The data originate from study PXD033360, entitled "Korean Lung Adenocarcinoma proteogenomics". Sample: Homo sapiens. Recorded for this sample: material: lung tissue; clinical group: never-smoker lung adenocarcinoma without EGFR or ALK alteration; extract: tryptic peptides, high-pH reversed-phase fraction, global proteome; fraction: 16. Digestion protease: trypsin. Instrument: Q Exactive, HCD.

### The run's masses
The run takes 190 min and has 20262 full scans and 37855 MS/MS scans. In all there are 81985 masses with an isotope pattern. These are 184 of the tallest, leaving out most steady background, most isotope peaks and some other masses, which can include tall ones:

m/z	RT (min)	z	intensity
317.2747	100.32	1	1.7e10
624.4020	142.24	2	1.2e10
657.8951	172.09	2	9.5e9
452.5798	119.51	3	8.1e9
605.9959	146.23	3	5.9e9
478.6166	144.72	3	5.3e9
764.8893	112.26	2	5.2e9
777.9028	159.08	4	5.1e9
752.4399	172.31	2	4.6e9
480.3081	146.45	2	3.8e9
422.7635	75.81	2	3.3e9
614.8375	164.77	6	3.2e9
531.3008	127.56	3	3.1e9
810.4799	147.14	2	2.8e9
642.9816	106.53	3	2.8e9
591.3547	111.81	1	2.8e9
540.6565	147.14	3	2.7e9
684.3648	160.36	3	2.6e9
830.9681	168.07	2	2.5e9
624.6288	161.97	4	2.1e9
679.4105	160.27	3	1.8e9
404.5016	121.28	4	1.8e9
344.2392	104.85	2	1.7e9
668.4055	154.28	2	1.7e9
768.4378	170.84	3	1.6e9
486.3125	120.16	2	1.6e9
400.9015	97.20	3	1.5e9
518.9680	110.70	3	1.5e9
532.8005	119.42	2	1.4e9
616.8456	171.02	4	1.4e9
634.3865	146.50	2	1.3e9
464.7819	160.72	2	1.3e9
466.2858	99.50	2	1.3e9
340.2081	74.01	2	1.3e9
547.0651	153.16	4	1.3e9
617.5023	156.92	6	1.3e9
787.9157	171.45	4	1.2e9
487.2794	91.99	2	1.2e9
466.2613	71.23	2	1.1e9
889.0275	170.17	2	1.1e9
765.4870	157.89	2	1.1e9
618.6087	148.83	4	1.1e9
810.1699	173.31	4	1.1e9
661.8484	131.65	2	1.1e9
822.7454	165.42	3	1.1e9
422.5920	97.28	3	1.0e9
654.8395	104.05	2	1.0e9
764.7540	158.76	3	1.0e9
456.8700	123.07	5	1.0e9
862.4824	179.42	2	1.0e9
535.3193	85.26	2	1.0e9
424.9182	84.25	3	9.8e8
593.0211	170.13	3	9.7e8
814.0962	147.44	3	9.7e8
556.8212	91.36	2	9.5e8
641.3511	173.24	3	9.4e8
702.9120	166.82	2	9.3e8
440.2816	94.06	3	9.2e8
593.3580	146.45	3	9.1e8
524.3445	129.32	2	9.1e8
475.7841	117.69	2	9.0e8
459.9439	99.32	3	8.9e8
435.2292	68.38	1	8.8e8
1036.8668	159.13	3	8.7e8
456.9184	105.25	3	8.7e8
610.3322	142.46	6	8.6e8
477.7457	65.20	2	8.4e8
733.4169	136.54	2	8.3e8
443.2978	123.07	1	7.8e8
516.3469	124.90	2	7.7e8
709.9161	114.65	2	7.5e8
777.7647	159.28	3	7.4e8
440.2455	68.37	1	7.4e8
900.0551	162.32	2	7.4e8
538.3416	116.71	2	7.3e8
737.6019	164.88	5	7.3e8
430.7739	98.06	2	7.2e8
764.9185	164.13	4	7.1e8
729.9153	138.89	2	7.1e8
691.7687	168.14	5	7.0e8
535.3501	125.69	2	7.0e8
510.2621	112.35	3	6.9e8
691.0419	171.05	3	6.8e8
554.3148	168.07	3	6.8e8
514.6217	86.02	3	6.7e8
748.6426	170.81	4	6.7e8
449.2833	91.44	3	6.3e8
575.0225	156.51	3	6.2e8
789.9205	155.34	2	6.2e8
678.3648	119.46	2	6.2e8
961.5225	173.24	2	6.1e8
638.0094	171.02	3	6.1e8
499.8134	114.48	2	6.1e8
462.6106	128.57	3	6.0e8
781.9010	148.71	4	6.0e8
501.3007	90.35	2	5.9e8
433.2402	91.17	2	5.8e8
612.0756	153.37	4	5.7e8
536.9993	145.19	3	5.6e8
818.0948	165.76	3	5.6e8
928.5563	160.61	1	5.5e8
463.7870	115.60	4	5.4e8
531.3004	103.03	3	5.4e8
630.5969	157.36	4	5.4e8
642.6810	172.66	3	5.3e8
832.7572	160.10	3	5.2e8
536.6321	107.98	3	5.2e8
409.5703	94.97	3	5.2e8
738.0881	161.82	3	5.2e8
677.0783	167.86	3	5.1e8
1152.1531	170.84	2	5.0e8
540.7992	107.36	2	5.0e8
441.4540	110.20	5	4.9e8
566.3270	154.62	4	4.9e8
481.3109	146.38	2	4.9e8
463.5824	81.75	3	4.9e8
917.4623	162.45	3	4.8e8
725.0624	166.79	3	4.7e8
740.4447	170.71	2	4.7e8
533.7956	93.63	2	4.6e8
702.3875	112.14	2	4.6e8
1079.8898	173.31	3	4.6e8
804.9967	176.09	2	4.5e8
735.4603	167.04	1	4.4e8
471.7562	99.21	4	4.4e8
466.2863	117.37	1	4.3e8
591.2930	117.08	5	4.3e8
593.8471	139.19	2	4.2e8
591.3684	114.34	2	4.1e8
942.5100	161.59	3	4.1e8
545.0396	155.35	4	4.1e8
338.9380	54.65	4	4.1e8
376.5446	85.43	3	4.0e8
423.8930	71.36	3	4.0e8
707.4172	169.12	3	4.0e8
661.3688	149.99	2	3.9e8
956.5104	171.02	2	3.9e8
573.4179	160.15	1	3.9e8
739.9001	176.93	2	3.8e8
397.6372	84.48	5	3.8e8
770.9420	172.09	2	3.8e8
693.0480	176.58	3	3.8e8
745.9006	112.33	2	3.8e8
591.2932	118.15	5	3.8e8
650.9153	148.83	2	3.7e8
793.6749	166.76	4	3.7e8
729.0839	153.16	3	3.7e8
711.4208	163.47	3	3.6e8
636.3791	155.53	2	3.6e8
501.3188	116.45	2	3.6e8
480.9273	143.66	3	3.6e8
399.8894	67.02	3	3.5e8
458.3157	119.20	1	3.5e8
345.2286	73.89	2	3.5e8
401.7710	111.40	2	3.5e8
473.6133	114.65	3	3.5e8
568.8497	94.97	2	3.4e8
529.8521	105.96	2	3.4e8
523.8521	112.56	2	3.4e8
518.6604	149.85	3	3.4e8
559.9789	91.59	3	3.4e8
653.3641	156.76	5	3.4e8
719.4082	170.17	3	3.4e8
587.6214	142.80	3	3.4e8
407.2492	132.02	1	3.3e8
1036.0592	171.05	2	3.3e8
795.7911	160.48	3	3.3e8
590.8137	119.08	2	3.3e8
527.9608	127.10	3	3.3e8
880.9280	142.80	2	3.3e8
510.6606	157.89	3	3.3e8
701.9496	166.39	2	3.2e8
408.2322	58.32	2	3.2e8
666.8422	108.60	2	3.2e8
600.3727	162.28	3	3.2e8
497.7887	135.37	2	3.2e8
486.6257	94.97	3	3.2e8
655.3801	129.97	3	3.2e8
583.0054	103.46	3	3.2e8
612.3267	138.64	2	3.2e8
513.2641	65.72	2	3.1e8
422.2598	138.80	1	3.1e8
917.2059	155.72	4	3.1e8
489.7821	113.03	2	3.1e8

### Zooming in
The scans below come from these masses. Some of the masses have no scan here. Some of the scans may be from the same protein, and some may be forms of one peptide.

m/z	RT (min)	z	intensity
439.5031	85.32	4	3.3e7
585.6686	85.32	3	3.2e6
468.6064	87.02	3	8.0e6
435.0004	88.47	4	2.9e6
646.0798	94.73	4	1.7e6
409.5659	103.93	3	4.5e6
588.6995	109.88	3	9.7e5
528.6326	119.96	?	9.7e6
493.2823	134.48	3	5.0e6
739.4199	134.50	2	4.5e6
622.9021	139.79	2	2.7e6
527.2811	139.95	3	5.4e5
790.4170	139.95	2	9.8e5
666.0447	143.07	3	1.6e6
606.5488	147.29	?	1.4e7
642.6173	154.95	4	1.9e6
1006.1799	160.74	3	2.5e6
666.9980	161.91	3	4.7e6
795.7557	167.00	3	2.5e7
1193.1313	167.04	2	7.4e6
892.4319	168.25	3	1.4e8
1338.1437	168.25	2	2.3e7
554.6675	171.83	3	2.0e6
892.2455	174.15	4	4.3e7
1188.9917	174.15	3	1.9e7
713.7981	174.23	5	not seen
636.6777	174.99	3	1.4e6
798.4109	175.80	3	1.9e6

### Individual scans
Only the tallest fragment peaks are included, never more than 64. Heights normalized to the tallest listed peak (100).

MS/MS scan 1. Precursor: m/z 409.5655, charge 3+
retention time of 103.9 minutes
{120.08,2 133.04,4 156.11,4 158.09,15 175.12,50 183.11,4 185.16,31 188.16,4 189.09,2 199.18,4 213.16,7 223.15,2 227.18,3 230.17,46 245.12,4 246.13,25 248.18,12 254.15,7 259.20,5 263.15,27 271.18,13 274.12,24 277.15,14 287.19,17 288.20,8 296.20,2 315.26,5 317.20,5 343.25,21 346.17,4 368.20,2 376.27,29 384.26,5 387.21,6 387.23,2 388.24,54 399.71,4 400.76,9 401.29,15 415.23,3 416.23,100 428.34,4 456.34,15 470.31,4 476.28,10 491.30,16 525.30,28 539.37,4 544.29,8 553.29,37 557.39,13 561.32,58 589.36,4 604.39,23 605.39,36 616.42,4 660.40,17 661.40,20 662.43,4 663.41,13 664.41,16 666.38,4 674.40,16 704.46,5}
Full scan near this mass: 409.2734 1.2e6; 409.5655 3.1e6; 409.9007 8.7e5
Suggested sequence: (tmt)-GEHIC(cam)LIR (confidence 99%)
Peak identities: 416.23 b2 | 561.32 y4 | 388.24 a2 | 175.12 y1 | 230.17 intact tag | 553.29 b3 | 525.30 a3 | 246.13 internal-IC(cam)-CO | 274.12 internal-IC(cam) | 287.19 b1 | 674.40 y5 | 401.29 y3 | 158.09 y1-NH3 | 277.15 b3(2+) | 271.18 y2-NH3 | 288.20 y2 | 544.29 y4-NH3 | 387.21 internal-IC(cam)L | 259.20 a1 | 384.26 y3-NH3 | 199.18 internal-LI-CO | 133.04 immonium C(cam) | 666.38 b4 | 227.18 internal-LI

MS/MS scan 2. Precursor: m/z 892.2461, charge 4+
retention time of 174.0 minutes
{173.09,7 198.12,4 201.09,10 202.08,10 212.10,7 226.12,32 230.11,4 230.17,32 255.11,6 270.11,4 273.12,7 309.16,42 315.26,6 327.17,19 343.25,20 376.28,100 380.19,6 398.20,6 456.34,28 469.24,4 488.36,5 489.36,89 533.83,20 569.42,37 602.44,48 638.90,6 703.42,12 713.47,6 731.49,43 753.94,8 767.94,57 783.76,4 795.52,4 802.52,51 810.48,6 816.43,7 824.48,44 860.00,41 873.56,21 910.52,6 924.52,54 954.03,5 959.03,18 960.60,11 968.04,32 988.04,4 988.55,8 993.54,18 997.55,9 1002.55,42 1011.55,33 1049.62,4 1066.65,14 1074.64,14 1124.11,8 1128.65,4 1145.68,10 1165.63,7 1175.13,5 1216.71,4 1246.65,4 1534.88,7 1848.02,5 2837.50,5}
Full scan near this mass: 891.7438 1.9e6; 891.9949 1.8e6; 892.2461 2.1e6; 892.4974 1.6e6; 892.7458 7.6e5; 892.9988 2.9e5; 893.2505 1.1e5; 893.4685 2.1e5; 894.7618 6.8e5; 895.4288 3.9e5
Suggested sequence: (tmt)-LLIPERDPLEEIAESSPQTAANSAAELLK(tmt) with an M+2 precursor (confidence 99%)
Peak identities: 376.28 y1 | 489.36 y2 | 767.94 b11(2+) | 924.52 b14(2+) | 802.52 y5 | 602.44 y3 | 824.48 b12(2+) | 731.49 y4 | 309.16 internal-PQT-H2O | 1002.55 b16-H2O(2+) | 860.00 b13(2+) | 569.42 b3 | 1011.55 b16(2+) | 230.17 intact tag | 968.04 b15(2+) | 226.12 internal-PQ | 456.34 b2 | 873.56 y6 | 533.83 b7(2+) | 343.25 b1 | 327.17 internal-PQT | 959.03 b15-H2O(2+) | 1074.64 y8 | 1066.65 b7 | 703.42 b10(2+) | 960.60 y7 | 1145.68 y9 | 202.08 internal-NS | 201.09 internal-AE | 1124.11 b18(2+) | 1165.63 b19-H2O(2+) | 212.10 internal-QT-H2O | 273.12 internal-ANS | 173.09 internal-TA | 1534.88 b11 | 638.90 b9(2+) | 255.11 internal-ANS-H2O | 315.26 a1 | 713.47 y4-H2O | 398.20 internal-PQTA | 1848.02 b14 | 795.52 b5 | 198.12 internal-PQ-CO | 1049.62 b7-NH3 | 469.24 internal-PQTAA | 1128.65 y9-NH3 | 1216.71 y10 | 230.11 internal-QT

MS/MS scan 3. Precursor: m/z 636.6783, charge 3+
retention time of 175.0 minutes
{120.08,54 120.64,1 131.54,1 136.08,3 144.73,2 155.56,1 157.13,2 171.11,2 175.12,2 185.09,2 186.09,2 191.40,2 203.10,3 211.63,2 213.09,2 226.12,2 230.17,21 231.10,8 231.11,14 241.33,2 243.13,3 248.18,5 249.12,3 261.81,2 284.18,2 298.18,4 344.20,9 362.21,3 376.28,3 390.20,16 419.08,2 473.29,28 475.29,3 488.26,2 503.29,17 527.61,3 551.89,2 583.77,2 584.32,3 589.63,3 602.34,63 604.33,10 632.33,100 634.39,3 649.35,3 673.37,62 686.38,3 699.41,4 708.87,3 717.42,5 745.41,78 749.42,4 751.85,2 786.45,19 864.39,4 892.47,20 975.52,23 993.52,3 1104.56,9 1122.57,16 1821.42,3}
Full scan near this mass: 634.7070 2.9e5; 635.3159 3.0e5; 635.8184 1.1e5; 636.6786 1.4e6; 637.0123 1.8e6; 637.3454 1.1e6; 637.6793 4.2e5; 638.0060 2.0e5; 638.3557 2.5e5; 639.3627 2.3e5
Suggested sequence: (tmt)-C(cam)LELFTELAED(-h2o)K(tmt) (confidence 90%)
Peak identities: 632.33 b3 | 745.41 b4 | 602.34 y3 | 673.37 y4 | 120.08 immonium F | 473.29 y2 | 975.52 b6-H2O | 230.17 intact tag | 892.47 b5 | 786.45 y5 | 503.29 b2 | 390.20 b1 | 1122.57 b7 | 231.11 internal-FT-H2O | 604.33 a3 | 1104.56 b7-H2O | 231.10 internal-TE | 717.42 a4 | 362.21 a1 | 376.28 y1 | 993.52 b6 | 475.29 a2 | 243.13 internal-LE | 584.32 y3-H2O | 203.10 internal-TE-CO | 249.12 internal-FT | 213.09 internal-TE-H2O

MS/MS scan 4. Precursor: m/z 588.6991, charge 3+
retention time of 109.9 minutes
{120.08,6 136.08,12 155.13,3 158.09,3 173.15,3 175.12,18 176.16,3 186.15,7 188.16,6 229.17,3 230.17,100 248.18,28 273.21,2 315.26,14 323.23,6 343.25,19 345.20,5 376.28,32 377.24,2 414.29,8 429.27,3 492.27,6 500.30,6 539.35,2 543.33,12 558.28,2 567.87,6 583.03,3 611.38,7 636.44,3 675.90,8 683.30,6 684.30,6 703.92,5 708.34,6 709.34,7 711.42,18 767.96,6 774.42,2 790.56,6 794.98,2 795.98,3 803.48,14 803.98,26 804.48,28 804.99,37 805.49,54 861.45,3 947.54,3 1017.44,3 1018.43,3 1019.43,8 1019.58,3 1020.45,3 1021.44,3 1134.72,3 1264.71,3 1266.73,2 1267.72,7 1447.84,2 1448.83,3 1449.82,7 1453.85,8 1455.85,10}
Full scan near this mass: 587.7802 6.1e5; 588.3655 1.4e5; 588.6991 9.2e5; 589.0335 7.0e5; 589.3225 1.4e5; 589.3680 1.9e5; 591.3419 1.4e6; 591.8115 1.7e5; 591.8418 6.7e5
Suggested sequence: (tmt)-LAESGSSLGK(tmt)K(tmt) (confidence 99%)
Peak identities: 230.17 intact tag | 376.28 y1 | 343.25 b1 | 711.42 y10(2+) | 315.26 a1 | 543.33 b3 | 414.29 b2 | 675.90 y9(2+) | 611.38 y8(2+) | 790.56 y3 | 567.87 y7(2+) | 861.45 b7 | 1134.72 y7 | 774.42 b6 | 539.35 y6(2+)

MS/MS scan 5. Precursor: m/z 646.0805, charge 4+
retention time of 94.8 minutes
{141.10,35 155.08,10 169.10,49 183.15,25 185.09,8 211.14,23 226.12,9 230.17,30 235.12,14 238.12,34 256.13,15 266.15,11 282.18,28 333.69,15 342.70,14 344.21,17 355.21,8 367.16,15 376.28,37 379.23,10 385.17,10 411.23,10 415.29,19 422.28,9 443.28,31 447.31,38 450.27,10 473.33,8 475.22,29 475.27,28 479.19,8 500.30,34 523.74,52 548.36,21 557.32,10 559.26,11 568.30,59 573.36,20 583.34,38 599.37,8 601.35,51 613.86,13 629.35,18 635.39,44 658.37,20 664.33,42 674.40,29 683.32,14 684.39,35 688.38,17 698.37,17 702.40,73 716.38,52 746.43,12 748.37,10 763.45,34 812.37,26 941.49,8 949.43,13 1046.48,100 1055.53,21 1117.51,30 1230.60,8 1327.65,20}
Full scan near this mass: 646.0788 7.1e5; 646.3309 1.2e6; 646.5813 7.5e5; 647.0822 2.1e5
Suggested sequence: (tmt)-GGVGTTPASEPAPLAPHEDHQQR (confidence 99%)
Peak identities: 1046.48 y8 | 702.40 b6 | 568.30 y4 | 523.74 y8(2+) | 601.35 b5 | 169.10 internal-PA | 664.33 y11(2+) | 583.34 b5-H2O | 141.10 internal-PA-CO | 684.39 b6-H2O | 500.30 b4 | 238.12 internal-PAS-H2O | 443.28 b3 | 230.17 intact tag | 1117.51 y9 | 475.22 y7(2+) | 674.40 a6 | 282.18 internal-APL | 812.37 y6 | 183.15 internal-PL-CO | 211.14 internal-PL | 1327.65 y11 | 573.36 a5 | 415.29 a3 | 344.21 b2 | 256.13 internal-PAS | 683.32 y5 | 235.12 internal-PH | 949.43 y7 | 559.26 y9(2+) | 266.15 internal-PAP | 450.27 internal-PAPLA | 379.23 internal-PAPL | 385.17 internal-PASE | 748.37 y13(2+) | 479.19 internal-PHED | 1230.60 y10

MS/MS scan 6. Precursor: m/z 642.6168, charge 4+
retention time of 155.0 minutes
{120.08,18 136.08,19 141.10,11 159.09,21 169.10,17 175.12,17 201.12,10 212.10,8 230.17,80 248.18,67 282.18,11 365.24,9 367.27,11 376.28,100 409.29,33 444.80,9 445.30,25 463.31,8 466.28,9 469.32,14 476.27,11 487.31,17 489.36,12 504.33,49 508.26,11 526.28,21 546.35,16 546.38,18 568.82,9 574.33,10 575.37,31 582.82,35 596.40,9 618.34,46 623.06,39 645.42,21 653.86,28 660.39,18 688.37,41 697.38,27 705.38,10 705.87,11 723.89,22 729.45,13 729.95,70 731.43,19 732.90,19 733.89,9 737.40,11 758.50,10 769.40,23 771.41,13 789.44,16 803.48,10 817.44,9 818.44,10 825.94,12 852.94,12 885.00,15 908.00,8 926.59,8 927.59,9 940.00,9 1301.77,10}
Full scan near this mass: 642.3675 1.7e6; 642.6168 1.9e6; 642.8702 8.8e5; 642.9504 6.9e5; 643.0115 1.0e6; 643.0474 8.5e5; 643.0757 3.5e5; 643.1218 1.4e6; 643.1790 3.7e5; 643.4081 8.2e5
Suggested sequence: (tmt)-RYAIC(cam)SALAASALPALVM(ox)SK(tmt) (confidence 90%)
Peak identities: 376.28 y1 | 230.17 intact tag | 618.34 b9(2+) | 688.37 b11-H2O(2+) | 582.82 b8(2+) | 653.86 b10(2+) | 697.38 b11(2+) | 445.30 y2-H2O | 723.89 b12-H2O(2+) | 526.28 b7(2+) | 645.42 y4-CH4SO | 136.08 immonium Y | 732.90 b12(2+) | 789.44 b13(2+) | 282.18 internal-ALP | 758.50 y5-CH4SO | 927.59 y7-CH4SO M+1 | 926.59 y7-CH4SO | 463.31 y2
Probable second peptide in the scan: (tmt)-M(ox)VLAAAGGVEHQQLLDLAQK(tmt) [z=4] - 476.27 b2 | 504.33 y2 | 575.37 y3 | 660.39 b4 | 731.43 b5 | 803.48 y5

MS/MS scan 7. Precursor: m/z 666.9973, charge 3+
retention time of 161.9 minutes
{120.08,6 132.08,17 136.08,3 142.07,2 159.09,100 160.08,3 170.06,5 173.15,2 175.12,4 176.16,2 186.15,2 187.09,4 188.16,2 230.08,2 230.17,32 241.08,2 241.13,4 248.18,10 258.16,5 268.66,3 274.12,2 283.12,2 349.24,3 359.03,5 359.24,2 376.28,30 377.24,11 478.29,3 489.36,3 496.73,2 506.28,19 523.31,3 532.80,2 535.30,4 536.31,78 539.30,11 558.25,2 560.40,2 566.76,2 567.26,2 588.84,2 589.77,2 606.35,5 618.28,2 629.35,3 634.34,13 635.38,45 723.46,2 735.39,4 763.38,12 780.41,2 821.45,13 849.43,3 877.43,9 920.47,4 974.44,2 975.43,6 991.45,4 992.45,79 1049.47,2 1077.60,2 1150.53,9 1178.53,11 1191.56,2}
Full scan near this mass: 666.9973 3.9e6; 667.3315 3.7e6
Suggested sequence: (tmt)-FEQENDWWVC(cam)K(tmt) (confidence 99%)
Peak identities: 159.09 immonium W | 992.45 b6 | 536.31 y2 | 635.38 y3 | 230.17 intact tag | 376.28 y1 | 506.28 b2 | 821.45 y4 | 634.34 b3 | 763.38 b4 | 377.24 b1 | 1178.53 b7 | 877.43 b5 | 1150.53 a7 | 120.08 immonium F | 975.43 b6-NH3 | 606.35 a3 | 735.39 a4 | 478.29 a2 | 349.24 a1 | 268.66 y2(2+) | 849.43 a5 | 974.44 b6-H2O | 230.08 internal-ND

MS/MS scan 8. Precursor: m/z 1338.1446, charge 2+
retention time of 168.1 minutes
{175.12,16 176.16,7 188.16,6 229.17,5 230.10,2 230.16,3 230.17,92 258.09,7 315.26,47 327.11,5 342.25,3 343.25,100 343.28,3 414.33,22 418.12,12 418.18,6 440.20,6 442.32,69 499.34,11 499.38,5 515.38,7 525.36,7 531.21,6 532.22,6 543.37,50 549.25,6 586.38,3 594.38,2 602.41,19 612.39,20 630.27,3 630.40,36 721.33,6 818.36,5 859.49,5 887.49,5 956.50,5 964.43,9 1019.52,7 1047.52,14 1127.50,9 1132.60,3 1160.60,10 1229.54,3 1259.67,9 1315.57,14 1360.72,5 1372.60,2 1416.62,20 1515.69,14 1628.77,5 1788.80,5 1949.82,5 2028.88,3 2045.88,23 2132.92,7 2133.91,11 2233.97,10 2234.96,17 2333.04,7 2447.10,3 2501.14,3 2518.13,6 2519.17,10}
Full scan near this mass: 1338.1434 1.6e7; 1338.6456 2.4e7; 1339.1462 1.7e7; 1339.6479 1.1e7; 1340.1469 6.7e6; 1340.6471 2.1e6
Suggested sequence: (tmt)-LVTSPC(cam)C(cam)IVTSTYGWTANMER (confidence 99%)
Peak identities: 343.25 b1 | 230.17 intact tag | 442.32 b2 | 543.37 b3 | 315.26 a1 | 630.40 b4 | 2045.88 y17 | 414.33 a2 | 612.39 b4-H2O | 1416.62 y12 | 602.41 a4 | 2234.96 y19 M+1 | 175.12 y1 | 1515.69 y13 | 1315.57 y11 | 1047.52 b7 | 418.12 internal-PC(cam)C(cam) | 2133.91 y18 M+1 | 1160.60 b8 | 2233.97 y19 | 964.43 y8 | 1259.67 b9 | 1127.50 y9 | 2132.92 y18 | 525.36 b3-H2O | 515.38 a3 | 258.09 internal-PC(cam) | 1019.52 a7 | 2333.04 y20 | 549.25 y4 | 721.33 y6 | 532.22 y4-NH3 | 531.21 internal-PC(cam)C(cam)I | 418.18 y3-NH3 | 859.49 a6 | 1788.80 y15 | 1628.77 y14 | 1360.72 b10 | 887.49 b6 | 630.27 internal-PC(cam)C(cam)IV | 2028.88 y17-NH3 | 1132.60 a8 | 230.10 internal-PC(cam)-CO

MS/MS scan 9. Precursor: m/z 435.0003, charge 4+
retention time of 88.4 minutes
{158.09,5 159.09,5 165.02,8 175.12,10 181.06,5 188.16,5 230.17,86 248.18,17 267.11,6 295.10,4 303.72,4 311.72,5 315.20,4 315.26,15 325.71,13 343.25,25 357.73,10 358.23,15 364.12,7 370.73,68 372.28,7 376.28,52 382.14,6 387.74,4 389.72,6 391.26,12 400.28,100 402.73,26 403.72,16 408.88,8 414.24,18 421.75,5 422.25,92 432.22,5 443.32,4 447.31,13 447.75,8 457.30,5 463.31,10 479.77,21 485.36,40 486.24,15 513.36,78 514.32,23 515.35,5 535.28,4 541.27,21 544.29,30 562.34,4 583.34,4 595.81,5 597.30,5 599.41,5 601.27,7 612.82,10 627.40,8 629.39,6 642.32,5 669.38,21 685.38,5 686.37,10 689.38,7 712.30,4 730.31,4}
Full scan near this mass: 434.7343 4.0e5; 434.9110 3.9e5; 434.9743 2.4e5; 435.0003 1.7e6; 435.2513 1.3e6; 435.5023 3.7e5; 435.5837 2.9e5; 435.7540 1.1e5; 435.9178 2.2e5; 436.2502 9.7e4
Suggested sequence: (tmt)-LGIHEDS(-h2o)QNRK(tmt) (confidence 90%)
Peak identities: 400.28 b2 | 422.25 y5(2+) | 230.17 intact tag | 513.36 b3 | 376.28 y1 | 485.36 a3 | 544.29 y7(2+) | 343.25 b1 | 479.77 y6(2+) | 315.26 a1 | 325.71 b4(2+) | 612.82 y8(2+) | 408.88 y8(3+) | 447.75 b6(2+) | 372.28 a2 | 364.12 internal-HED-H2O | 267.11 internal-HE | 382.14 internal-HED | 629.39 y3-NH3 | 515.35 y2-NH3 | 535.28 y7-H2O(2+) | 315.20 y3-NH3(2+) | 387.74 y4(2+)

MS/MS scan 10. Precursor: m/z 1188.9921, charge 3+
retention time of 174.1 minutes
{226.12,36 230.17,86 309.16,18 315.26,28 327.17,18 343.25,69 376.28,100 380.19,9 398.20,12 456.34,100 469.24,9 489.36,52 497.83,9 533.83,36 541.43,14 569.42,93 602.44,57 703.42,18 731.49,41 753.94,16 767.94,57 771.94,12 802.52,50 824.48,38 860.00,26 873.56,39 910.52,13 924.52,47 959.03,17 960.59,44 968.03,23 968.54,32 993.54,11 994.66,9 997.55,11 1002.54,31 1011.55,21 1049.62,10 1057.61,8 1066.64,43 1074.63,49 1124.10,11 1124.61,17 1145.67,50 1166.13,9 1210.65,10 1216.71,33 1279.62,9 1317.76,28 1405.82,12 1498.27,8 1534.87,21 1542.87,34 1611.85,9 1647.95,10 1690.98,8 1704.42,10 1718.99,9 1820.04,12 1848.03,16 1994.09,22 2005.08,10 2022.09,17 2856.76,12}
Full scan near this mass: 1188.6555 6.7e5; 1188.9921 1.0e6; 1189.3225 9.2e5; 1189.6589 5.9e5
Suggested sequence: (tmt)-LLIPERDPLEEIAESSPQTAANSAAELLK(tmt) with an M+1 precursor (confidence 99%)
Peak identities: 376.28 y1 | 456.34 b2 | 569.42 b3 | 230.17 intact tag | 343.25 b1 | 767.94 b11(2+) | 602.44 y3 | 489.36 y2 | 1145.67 y9 | 802.52 y5 | 1074.63 y8 | 924.52 b14(2+) | 960.59 y7 | 1066.64 b7 | 731.49 y4 | 873.56 y6 | 824.48 b12(2+) | 226.12 internal-PQ | 533.83 b7(2+) | 1542.87 y13 | 1216.71 y10 | 968.54 b15(2+) M+1 | 1002.54 b16-H2O(2+) | 315.26 a1 | 1317.76 y11 | 860.00 b13(2+) | 968.03 b15(2+) | 1994.09 a16 | 1011.55 b16(2+) | 1534.87 b11 | 703.42 b10(2+) | 309.16 internal-PQT-H2O | 327.17 internal-PQT | 1124.61 b18(2+) M+1 | 2022.09 b16 | 1848.03 b14 | 541.43 a3 | 771.94 y13(2+) | 398.20 internal-PQTA | 1820.04 a14 | 1405.82 b10 | 1124.10 b18(2+) | 1647.95 b12 | 1049.62 b7-NH3 | 2005.08 b16-NH3 | 1166.13 b19-NH3(2+) | 1718.99 b13 | 1057.61 y8-NH3 | 1498.27 y26(2+)

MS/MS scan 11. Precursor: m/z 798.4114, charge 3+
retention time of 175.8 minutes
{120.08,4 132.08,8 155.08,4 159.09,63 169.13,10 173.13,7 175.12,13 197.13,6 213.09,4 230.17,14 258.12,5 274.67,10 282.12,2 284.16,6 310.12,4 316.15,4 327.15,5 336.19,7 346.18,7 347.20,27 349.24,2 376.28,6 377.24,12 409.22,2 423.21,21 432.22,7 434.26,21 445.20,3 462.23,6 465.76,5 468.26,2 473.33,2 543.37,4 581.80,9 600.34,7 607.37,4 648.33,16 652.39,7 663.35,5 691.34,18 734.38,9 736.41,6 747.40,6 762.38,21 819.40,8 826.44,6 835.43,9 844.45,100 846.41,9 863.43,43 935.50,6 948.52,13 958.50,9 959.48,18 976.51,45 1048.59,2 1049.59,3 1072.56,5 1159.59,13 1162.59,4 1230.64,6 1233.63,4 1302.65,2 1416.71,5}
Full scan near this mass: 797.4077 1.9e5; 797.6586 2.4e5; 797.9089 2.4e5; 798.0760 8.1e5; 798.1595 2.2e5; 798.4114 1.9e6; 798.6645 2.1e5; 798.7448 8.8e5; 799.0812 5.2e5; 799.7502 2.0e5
Suggested sequence: (tmt)-FGPC(cam)ATLWASLDPVSVDTAR with an M+1 precursor (confidence 99%)
Peak identities: 844.45 y8 | 159.09 immonium W | 976.51 b7 | 863.43 b6 | 347.20 y3 | 434.26 b2 | 762.38 b5 | 959.48 y9 | 691.34 b4 | 648.33 y6 | 230.17 intact tag | 175.12 y1 | 948.52 a7 | 1159.59 y11 | 377.24 b1 | 169.13 internal-PV-CO | 734.38 a5 | 835.43 a6 | 958.50 b7-H2O | 284.16 internal-PVS | 197.13 internal-PV | 1230.64 y12 | 826.44 y8-H2O | 747.40 y7 | 462.23 y4 | 663.35 a4 | 1416.71 y13 | 258.12 internal-WA | 1072.56 y10 | 1162.59 b8 | 155.08 internal-GP | 1233.63 b9 | 120.08 immonium F | 316.15 internal-SLD | 213.09 internal-DP | 445.20 y4-NH3 | 1302.65 b10-H2O | 349.24 a1

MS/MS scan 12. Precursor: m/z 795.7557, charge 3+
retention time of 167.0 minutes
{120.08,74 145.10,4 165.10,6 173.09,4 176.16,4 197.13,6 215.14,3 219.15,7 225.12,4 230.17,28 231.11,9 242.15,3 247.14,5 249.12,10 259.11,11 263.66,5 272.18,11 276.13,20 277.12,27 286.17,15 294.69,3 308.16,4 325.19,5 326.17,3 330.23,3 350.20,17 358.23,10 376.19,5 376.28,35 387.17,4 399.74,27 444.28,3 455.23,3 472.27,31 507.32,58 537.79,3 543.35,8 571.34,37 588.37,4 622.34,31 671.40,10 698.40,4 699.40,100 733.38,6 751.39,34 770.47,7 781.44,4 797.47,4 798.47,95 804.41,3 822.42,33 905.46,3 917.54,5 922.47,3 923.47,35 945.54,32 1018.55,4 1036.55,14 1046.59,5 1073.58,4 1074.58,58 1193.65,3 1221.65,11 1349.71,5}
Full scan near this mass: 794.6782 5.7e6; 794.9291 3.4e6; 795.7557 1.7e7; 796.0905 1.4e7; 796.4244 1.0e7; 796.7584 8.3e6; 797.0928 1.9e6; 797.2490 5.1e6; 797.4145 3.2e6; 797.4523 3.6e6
Suggested sequence: (tmt)-QNVQVFEFQLTAEDMK(tmt) (confidence 99%)
Peak identities: 699.40 b4 | 798.47 b5 | 120.08 immonium F | 507.32 y2 | 1074.58 b7 | 571.34 b3 | 923.47 y6 | 376.28 y1 | 751.39 y4 | 822.42 y5 | 945.54 b6 | 622.34 y3 | 472.27 b2 | 230.17 intact tag | 277.12 internal-FE | 276.13 internal-FQ | 286.17 internal-LTA | 1036.55 y7 | 259.11 internal-FE-H2O | 1221.65 b8 | 358.23 b1 | 671.40 a4 | 249.12 internal-FE-CO | 543.35 a3 | 770.47 a5 | 219.15 internal-VF-CO | 733.38 y4-H2O | 197.13 internal-LT-H2O | 1046.59 a7 | 247.14 internal-VF | 1349.71 b9 | 376.19 internal-VFE | 917.54 a6 | 173.09 internal-TA | 781.44 b5-NH3 | 145.10 internal-TA-CO | 1018.55 y7-H2O | 1193.65 a8 | 242.15 internal-QL | 330.23 a1 | 444.28 a2 | 215.14 internal-LT | 804.41 y5-H2O | 905.46 y6-H2O

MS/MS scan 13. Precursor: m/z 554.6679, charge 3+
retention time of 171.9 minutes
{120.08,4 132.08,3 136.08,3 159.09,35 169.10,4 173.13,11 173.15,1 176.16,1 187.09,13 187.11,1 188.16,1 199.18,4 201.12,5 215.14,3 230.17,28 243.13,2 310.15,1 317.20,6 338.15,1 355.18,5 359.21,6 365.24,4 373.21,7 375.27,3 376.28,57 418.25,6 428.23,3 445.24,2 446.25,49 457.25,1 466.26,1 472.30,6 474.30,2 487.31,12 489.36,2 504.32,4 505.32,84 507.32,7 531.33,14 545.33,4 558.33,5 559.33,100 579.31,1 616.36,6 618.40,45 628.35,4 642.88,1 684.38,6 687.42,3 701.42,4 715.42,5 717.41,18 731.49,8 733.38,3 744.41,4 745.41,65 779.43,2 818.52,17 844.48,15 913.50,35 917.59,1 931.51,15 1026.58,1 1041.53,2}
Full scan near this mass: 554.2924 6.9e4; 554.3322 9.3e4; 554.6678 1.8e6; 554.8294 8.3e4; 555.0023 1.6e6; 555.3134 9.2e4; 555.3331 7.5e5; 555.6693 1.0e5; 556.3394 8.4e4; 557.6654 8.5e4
Suggested sequence: (tmt)-SELWVSLIEK(tmt) (confidence 99%)
Peak identities: 559.33 b3 | 505.32 y2 | 745.41 b4 | 376.28 y1 | 446.25 b2 | 618.40 y3 | 159.09 immonium W | 913.50 b6-H2O | 230.17 intact tag | 717.41 a4 | 818.52 y5 | 931.51 b6 | 844.48 b5 | 531.33 a3 | 487.31 y2-H2O | 173.13 internal-SL-CO | 731.49 y4 | 418.25 a2 | 317.20 b1 | 201.12 internal-SL | 169.10 internal-VS-H2O | 215.14 internal-EL-CO | 428.23 b2-H2O | 243.13 internal-EL | 187.11 internal-VS | 1026.58 b7-H2O | 917.59 y6

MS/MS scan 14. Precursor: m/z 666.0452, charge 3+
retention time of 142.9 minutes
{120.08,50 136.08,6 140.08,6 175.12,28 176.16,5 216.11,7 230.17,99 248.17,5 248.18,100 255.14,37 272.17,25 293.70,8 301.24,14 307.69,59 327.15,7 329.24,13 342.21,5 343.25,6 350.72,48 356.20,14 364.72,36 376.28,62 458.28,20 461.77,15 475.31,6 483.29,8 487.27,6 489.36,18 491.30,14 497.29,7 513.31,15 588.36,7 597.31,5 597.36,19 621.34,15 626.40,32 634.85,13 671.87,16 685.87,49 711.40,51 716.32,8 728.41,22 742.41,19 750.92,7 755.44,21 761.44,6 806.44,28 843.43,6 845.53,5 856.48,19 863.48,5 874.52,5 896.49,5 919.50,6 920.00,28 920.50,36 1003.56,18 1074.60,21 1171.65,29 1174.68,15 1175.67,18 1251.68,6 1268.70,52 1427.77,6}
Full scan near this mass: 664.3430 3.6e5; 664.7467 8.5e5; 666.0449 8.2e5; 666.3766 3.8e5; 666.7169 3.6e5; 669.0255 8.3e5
Suggested sequence: (tmt)-VERNPPAFTELQLPR (confidence 99%)
Peak identities: 230.17 intact tag | 307.69 b3(2+) | 1268.70 y11 | 711.40 b4-NH3 | 120.08 immonium F | 685.87 b10(2+) | 255.14 y2-NH3 | 364.72 b4(2+) | 626.40 y5 | 1171.65 y10 | 806.44 b12(2+) | 175.12 y1 | 272.17 y2 | 755.44 y6 | 1074.60 y9 | 458.28 b2 | 742.41 b11(2+) | 597.36 b3-NH3 | 856.48 y7 | 1003.56 y8 | 621.34 b9(2+) | 513.31 y4 | 461.77 b6(2+) | 356.20 b4-NH3(2+) | 301.24 a1 | 329.24 b1 | 634.85 y11(2+) | 497.29 b7(2+) | 1251.68 y11-NH3

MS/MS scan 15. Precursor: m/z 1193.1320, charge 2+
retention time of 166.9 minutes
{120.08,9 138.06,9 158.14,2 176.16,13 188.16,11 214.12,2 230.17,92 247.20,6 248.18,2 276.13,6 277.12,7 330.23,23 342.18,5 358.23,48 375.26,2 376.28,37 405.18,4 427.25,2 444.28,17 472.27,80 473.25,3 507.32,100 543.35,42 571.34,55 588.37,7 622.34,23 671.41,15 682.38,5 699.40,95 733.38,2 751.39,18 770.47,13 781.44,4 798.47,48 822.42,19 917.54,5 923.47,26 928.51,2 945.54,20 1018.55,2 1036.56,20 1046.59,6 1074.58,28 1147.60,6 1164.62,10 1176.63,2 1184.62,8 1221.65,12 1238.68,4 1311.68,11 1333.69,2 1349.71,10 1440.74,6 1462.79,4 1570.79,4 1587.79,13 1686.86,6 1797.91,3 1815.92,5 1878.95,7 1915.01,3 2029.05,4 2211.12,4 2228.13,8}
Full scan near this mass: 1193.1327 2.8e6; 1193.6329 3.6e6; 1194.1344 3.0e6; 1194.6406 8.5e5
Same neutral mass as scan 12, at another charge and at about the same time. The peaks in common include that scan's b9, y1, y2, y3, y4, y5, y6 and y7.
Suggested sequence: (tmt)-QNVQVFEFQLTAEDMK(tmt) (confidence 99%)
Peak identities: 507.32 y2 | 699.40 b4 | 230.17 intact tag | 472.27 b2 | 571.34 b3 | 358.23 b1 | 798.47 b5 | 543.35 a3 | 376.28 y1 | 1074.58 b7 | 923.47 y6 | 622.34 y3 | 330.23 a1 | 945.54 b6 | 1036.56 y7 | 822.42 y5 | 751.39 y4 | 444.28 a2 | 671.41 a4 | 1587.79 y11 | 770.47 a5 | 1221.65 b8 | 1311.68 y9 | 1164.62 y8 | 1349.71 b9 | 120.08 immonium F | 1184.62 p-NH3(2+) | 1878.95 b14 | 277.12 internal-FE | 1686.86 y12 | 1440.74 y10 | 1147.60 y8-NH3 | 276.13 internal-FQ | 1046.59 a7 | 917.54 a6 | 682.38 b4-NH3 | 342.18 internal-NVQ | 1462.79 b10 | 781.44 b5-NH3 | 405.18 internal-EFQ | 1797.91 y13-NH3 | 928.51 b6-NH3 | 733.38 y4-H2O | 214.12 internal-NV | 1018.55 y7-H2O

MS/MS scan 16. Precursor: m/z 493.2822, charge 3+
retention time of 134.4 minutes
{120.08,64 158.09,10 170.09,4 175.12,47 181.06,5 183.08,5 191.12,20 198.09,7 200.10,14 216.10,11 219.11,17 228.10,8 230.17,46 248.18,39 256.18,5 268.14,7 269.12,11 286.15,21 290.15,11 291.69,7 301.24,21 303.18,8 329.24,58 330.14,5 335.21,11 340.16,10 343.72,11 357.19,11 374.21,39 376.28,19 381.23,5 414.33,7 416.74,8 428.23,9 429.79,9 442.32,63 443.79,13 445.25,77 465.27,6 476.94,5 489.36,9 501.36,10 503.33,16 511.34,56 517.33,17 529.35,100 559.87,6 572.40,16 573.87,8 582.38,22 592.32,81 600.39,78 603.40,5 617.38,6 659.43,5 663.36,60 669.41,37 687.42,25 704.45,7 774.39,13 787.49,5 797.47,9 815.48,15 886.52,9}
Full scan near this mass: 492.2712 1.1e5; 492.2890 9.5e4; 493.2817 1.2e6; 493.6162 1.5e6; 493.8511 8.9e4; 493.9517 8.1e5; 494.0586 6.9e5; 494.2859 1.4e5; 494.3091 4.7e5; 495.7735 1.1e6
Suggested sequence: (tmt)-VLSASQAFAAQR (confidence 99%)
Peak identities: 529.35 b3 | 592.32 y5 | 600.39 b4 | 445.25 y4 | 120.08 immonium F | 442.32 b2 | 663.36 y6 | 329.24 b1 | 511.34 b3-H2O | 175.12 y1 | 230.17 intact tag | 374.21 y3 | 669.41 b5-H2O | 687.42 b5 | 582.38 b4-H2O | 301.24 a1 | 286.15 y2-NH3 | 191.12 internal-AF-CO | 219.11 internal-AF | 572.40 a4 | 815.48 b6 | 200.10 internal-QA | 774.39 y7-NH3 | 357.19 y3-NH3 | 290.15 internal-AFA | 216.10 internal-SQ | 158.09 y1-NH3 | 501.36 a3 | 797.47 b6-H2O | 428.23 y4-NH3 | 886.52 b7 | 303.18 y2 | 414.33 a2 | 198.09 internal-SQ-H2O | 659.43 a5 | 787.49 a6

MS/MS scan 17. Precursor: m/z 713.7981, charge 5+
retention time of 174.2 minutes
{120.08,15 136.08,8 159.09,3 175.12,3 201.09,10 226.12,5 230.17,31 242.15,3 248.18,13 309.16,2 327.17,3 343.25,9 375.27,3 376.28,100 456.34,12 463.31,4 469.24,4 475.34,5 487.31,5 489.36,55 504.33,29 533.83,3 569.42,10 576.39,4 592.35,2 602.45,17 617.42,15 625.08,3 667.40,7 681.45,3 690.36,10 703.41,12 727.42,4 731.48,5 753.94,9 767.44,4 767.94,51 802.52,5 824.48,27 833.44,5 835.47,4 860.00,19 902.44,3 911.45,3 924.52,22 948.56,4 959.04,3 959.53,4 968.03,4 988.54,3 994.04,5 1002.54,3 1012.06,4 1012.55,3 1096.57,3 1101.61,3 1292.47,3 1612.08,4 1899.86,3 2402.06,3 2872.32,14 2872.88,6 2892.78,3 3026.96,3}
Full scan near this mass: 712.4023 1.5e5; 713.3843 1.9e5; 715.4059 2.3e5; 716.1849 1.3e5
Suggested sequence: (tmt)-LLIPERDPLEEIAESSPQTAANSAAELLK(tmt) with an M+1 precursor (confidence 98%)
Peak identities: 376.28 y1 | 489.36 y2 | 767.94 b11(2+) | 230.17 intact tag | 824.48 b12(2+) | 924.52 b14(2+) | 860.00 b13(2+) | 602.45 y3 | 703.41 b10(2+) | 456.34 b2 | 201.09 internal-AE | 569.42 b3 | 343.25 b1 | 802.52 y5 | 731.48 y4 | 226.12 internal-PQ | 959.53 b15-NH3(2+) | 968.03 b15(2+) | 469.24 internal-PQTAA | 327.17 internal-PQT | 959.04 b15-H2O(2+) | 1002.54 b16-H2O(2+) | 533.83 b7(2+) | 309.16 internal-PQT-H2O

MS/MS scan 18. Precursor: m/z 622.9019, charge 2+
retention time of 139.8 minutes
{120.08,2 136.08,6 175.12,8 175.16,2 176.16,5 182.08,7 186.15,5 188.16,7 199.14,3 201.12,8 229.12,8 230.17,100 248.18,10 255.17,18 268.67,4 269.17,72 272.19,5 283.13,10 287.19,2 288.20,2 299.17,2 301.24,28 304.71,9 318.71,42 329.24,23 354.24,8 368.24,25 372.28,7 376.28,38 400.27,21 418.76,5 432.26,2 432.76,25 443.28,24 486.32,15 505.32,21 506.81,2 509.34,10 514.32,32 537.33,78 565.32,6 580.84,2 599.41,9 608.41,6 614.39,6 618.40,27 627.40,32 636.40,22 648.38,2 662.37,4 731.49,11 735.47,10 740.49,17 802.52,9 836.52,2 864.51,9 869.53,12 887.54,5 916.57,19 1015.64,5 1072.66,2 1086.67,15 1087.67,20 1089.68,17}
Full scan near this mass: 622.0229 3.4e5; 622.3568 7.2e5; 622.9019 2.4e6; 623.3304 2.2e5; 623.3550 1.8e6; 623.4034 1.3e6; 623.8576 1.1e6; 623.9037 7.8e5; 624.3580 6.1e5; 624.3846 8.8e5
Suggested sequence: (tmt)-VNAILEK(tmt) (confidence 99%)
Peak identities: 230.17 intact tag | 376.28 y1 | 514.32 b3 | 627.40 b4 | 301.24 a1 | 618.40 y3 | 443.28 b2 | 329.24 b1 | 505.32 y2 | 916.57 y6 | 740.49 b5 | 486.32 a3 | 869.53 b6 | 731.49 y4 | 802.52 y5 | 599.41 a4 | 614.39 p-NH3(2+) | 299.17 internal-NAI

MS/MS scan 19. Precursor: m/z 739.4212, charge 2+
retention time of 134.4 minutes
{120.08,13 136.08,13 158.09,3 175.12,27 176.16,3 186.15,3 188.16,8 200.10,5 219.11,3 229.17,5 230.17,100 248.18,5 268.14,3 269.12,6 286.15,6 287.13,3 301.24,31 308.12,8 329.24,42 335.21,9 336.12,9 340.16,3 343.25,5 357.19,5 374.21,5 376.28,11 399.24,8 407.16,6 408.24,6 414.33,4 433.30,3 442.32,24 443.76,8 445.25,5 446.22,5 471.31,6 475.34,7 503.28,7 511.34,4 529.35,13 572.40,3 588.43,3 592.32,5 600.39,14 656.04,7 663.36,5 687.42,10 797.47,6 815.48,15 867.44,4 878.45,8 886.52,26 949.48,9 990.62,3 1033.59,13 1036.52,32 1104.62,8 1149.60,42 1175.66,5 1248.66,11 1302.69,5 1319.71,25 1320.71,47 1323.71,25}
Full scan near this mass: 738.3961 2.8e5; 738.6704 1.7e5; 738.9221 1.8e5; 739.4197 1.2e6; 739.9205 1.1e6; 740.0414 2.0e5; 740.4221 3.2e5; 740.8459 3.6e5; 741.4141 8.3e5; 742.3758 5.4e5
Same neutral mass as scan 16, in a different charge state and at about the same time. The peaks in common include scan 16's b5, b6, b7, y1, y3, y4, y5 and y6.
Suggested sequence: (tmt)-VLSASQAFAAQR (confidence 99%)
Peak identities: 230.17 intact tag | 1149.60 y11 | 329.24 b1 | 1036.52 y10 | 301.24 a1 | 175.12 y1 | 886.52 b7 | 442.32 b2 | 815.48 b6 | 600.39 b4 | 1033.59 b8 | 120.08 immonium F | 529.35 b3 | 687.42 b5 | 949.48 y9 | 1104.62 b9 | 878.45 y8 | 797.47 b6-H2O | 286.15 y2-NH3 | 269.12 internal-ASQ-H2O | 663.36 y6 | 445.25 y4 | 357.19 y3-NH3 | 200.10 internal-QA | 592.32 y5 | 1175.66 b10 | 374.21 y3 | 511.34 b3-H2O | 414.33 a2 | 158.09 y1-NH3 | 287.13 internal-ASQ | 572.40 a4 | 219.11 internal-AF

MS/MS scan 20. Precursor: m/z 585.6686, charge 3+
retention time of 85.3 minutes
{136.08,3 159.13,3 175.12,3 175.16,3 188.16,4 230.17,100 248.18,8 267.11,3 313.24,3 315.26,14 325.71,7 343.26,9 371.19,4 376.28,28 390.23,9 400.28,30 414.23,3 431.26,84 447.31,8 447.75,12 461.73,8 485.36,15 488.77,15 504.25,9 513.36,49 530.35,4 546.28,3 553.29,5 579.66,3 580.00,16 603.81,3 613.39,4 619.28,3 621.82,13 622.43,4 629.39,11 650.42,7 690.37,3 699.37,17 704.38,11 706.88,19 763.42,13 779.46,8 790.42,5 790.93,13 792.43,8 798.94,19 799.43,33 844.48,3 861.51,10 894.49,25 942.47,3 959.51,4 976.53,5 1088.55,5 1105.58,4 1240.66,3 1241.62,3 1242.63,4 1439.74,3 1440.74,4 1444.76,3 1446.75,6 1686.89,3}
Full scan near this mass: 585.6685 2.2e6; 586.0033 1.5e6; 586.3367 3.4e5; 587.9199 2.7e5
Compared with scan 9, this peptide measures about 18.01 Da heavier. The peaks in common include that scan's b1, b2, b3, b4(2+), b6(2+) and y1. Shifted by that mass, divided by the ion's charge: that scan's y5(2+) to 431.26, y6(2+) to 488.77, y7(2+) to 553.29, y8(2+) to 621.82.
Suggested sequence: (tmt)-LGIHEDSQNRK(tmt) (confidence 99%)
Peak identities: 230.17 intact tag | 431.26 y5(2+) | 513.36 b3 | 400.28 b2 | 376.28 y1 | 894.49 b6 | 706.88 y10(2+) | 580.00 p-NH3(3+) | 488.77 y6(2+) | 485.36 a3 | 315.26 a1 | 621.82 y8(2+) | 447.75 b6(2+) | 629.39 y3-NH3 | 861.51 y5 | 390.23 b5(2+) | 343.26 b1 | 779.46 b5 | 650.42 b4 | 325.71 b4(2+) | 553.29 y7(2+) | 1088.55 y7-NH3 | 976.53 y6 | 1105.58 y7 | 959.51 y6-NH3 | 1242.63 y8 | 622.43 a4 | 579.66 p-H2O(3+) | 690.37 b10(2+) | 267.11 internal-HE | 844.48 y5-NH3

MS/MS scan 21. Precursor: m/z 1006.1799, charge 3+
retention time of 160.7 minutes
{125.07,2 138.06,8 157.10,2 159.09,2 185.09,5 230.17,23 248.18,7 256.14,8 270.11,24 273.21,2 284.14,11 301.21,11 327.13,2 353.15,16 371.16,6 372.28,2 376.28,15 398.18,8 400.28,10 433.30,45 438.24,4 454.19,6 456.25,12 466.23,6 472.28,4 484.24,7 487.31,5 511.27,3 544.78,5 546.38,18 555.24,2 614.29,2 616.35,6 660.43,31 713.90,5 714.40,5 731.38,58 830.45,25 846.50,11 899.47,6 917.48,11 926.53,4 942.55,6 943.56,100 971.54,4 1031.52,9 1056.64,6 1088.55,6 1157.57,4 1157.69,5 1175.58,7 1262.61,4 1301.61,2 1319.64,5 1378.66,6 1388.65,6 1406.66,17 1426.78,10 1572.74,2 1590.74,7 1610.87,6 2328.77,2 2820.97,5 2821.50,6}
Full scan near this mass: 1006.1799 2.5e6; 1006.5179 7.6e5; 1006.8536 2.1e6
Suggested sequence: (tmt)-AVSEDVSNGSSGSPSPGDTLPWNLGK(tmt) (confidence 99%)
Peak identities: 943.56 y6 | 731.38 b5 | 433.30 y2 | 660.43 y4 | 830.45 b6 | 270.11 internal-PGD | 230.17 intact tag | 546.38 y3 | 1406.66 b13 | 376.28 y1 | 301.21 b1 | 917.48 b7 | 846.50 y5 | 284.14 internal-PW | 400.28 b2 | 1426.78 y11 | 1031.52 b8 | 398.18 internal-PWN | 256.14 internal-PW-CO | 484.24 internal-PGDTL | 1175.58 b10 | 1590.74 b15 | 1088.55 b9 | 899.47 b7-H2O | 1610.87 y13 | 1388.65 b13-H2O | 454.19 internal-PSPGD | 616.35 b4 | 371.16 internal-PGDT | 1056.64 y7 | 1378.66 a13 | 714.40 y11(2+) M+1 | 713.90 y11(2+) | 1157.69 y8 | 487.31 b3 | 185.09 internal-SP | 1319.64 b12 | 926.53 y6-NH3 | 1157.57 b10-H2O | 1262.61 b11 | 472.28 y6(2+) | 511.27 internal-LPWN | 157.10 internal-SP-CO | 1572.74 b15-H2O | 1301.61 b12-H2O | 372.28 a2 | 555.24 internal-PSPGDT | 273.21 a1 | 159.09 immonium W

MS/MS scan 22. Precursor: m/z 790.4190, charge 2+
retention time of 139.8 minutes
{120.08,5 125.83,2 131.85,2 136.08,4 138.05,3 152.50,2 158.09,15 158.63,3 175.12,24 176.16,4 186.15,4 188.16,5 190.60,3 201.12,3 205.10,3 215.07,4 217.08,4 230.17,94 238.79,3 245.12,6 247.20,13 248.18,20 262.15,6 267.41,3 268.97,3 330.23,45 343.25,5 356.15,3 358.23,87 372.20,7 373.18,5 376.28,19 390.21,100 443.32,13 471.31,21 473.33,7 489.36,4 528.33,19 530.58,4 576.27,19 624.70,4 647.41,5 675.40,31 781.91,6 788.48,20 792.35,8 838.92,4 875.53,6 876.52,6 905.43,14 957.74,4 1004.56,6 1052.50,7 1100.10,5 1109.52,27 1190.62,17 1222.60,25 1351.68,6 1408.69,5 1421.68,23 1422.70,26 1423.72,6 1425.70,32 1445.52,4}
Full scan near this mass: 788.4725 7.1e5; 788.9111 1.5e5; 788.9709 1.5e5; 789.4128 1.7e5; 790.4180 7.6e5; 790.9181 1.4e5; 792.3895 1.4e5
Suggested sequence: (tmt)-QLGFISEADQSR (confidence 99%)
Peak identities: 390.21 y3 | 230.17 intact tag | 358.23 b1 | 330.23 a1 | 675.40 b4 | 1109.52 y10 | 1222.60 y11 | 175.12 y1 | 471.31 b2 | 788.48 b5 | 576.27 y5 | 528.33 b3 | 1190.62 b9 | 158.09 y1-NH3 | 905.43 y8 | 443.32 a2 | 792.35 y7 | 372.20 y3-H2O | 1052.50 y9 | 1004.56 b7 | 781.91 p-NH3(2+) | 875.53 b6 | 262.15 y2 | 245.12 y2-NH3 | 373.18 y3-NH3 | 120.08 immonium F | 647.41 a4 | 217.08 internal-SE | 201.12 internal-IS | 205.10 internal-GF

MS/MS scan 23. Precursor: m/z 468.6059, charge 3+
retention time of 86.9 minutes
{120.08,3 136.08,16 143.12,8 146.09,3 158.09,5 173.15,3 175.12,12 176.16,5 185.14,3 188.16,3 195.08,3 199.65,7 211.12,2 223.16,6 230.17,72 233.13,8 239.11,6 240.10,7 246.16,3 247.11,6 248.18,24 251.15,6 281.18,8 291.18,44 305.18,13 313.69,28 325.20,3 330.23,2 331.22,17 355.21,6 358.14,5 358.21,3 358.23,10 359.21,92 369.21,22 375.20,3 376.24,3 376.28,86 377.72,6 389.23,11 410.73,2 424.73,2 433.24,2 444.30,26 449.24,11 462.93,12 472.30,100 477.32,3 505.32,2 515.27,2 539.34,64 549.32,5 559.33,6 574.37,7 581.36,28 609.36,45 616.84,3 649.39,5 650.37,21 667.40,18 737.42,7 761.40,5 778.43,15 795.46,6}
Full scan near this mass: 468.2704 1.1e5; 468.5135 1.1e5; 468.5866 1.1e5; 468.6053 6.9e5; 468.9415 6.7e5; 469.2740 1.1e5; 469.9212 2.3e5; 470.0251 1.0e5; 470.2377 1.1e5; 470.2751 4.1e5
Suggested sequence: (tmt)-ELHQQYK(tmt) (confidence 99%)
Peak identities: 472.30 b2 | 359.21 b1 | 376.28 y1 | 230.17 intact tag | 539.34 y2 | 609.36 b3 | 581.36 a3 | 444.30 a2 | 369.21 b4(2+) | 650.37 y3-NH3 | 667.40 y3 | 331.22 a1 | 136.08 immonium Y | 778.43 y4-NH3 | 305.18 b3(2+) | 462.93 p-NH3(3+) | 737.42 b4 | 223.16 internal-LH-CO | 251.15 internal-LH | 795.46 y4 | 649.39 y3-H2O | 433.24 b5(2+) | 424.73 b5-NH3(2+)

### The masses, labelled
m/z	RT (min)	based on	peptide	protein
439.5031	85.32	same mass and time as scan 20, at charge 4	(tmt)-LGIHEDSQNRK(tmt)	HSP90AA1
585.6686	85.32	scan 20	(tmt)-LGIHEDSQNRK(tmt)	HSP90AA1
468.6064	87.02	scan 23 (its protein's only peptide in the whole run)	(tmt)-ELHQQYK(tmt)	KDM1A (rests on one peptide)
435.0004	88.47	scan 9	(tmt)-LGIHEDS(-h2o)QNRK(tmt)	HSP90AA1
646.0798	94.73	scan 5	(tmt)-GGVGTTPASEPAPLAPHEDHQQR	CLMN
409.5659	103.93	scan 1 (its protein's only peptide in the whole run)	(tmt)-GEHIC(cam)LIR	SORBS3 (rests on one peptide)
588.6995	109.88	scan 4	(tmt)-LAESGSSLGK(tmt)K(tmt)	FLAD1
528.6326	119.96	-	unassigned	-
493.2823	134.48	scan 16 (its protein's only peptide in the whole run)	(tmt)-VLSASQAFAAQR	AGPAT5 (rests on one peptide)
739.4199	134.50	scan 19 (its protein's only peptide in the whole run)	(tmt)-VLSASQAFAAQR	AGPAT5 (rests on one peptide)
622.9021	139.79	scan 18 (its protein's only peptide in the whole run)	(tmt)-VNAILEK(tmt)	FHOD1 (rests on one peptide)
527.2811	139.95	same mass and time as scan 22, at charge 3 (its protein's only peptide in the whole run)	(tmt)-QLGFISEADQSR	NRBP1 (rests on one peptide)
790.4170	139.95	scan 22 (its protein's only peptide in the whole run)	(tmt)-QLGFISEADQSR	NRBP1 (rests on one peptide)
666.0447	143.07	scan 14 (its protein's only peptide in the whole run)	(tmt)-VERNPPAFTELQLPR	PDE12 (rests on one peptide)
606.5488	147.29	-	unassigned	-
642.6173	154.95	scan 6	(tmt)-RYAIC(cam)SALAASALPALVM(ox)SK(tmt)	RPL4
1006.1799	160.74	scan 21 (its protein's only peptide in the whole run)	(tmt)-AVSEDVSNGSSGSPSPGDTLPWNLGK(tmt)	PLEC (or a close relative) (rests on one peptide)
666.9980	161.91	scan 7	(tmt)-FEQENDWWVC(cam)K(tmt)	ARPC1B
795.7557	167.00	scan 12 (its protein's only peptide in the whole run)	(tmt)-QNVQVFEFQLTAEDMK(tmt)	AKR1C3 (rests on one peptide)
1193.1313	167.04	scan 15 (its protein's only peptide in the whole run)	(tmt)-QNVQVFEFQLTAEDMK(tmt)	AKR1C3 (rests on one peptide)
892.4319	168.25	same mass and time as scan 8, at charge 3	(tmt)-LVTSPC(cam)C(cam)IVTSTYGWTANMER	HSP90AA1
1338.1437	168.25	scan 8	(tmt)-LVTSPC(cam)C(cam)IVTSTYGWTANMER	HSP90AA1
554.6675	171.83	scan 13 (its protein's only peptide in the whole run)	(tmt)-SELWVSLIEK(tmt)	CAPN7 (rests on one peptide)
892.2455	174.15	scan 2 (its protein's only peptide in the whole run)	(tmt)-LLIPERDPLEEIAESSPQTAANSAAELLK(tmt) with an M+2 precursor	TNS3 (rests on one peptide)
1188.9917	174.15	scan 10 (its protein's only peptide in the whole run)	(tmt)-LLIPERDPLEEIAESSPQTAANSAAELLK(tmt) with an M+1 precursor	TNS3 (rests on one peptide)
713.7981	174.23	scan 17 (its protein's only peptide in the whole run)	(tmt)-LLIPERDPLEEIAESSPQTAANSAAELLK(tmt) with an M+1 precursor	TNS3 (rests on one peptide)
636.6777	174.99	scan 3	(tmt)-C(cam)LELFTELAED(-h2o)K(tmt)	HSP90AA1
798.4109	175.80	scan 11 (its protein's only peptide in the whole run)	(tmt)-FGPC(cam)ATLWASLDPVSVDTAR with an M+1 precursor	FHOD1 (rests on one peptide)

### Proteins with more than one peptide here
- Scans 3, 8, 9 and 20: 3 peptides of Heat shock protein HSP 90-alpha (HSP90AA1, P07900). These scans cover residues 420-431, 447-457 and 592-612 of its 732 residues.
- Scans 11 and 18: 2 peptides of FH1/FH2 domain-containing protein 1 (FHOD1, Q9Y613). These scans cover residues 120-126 and 647-666 of its 1164 residues.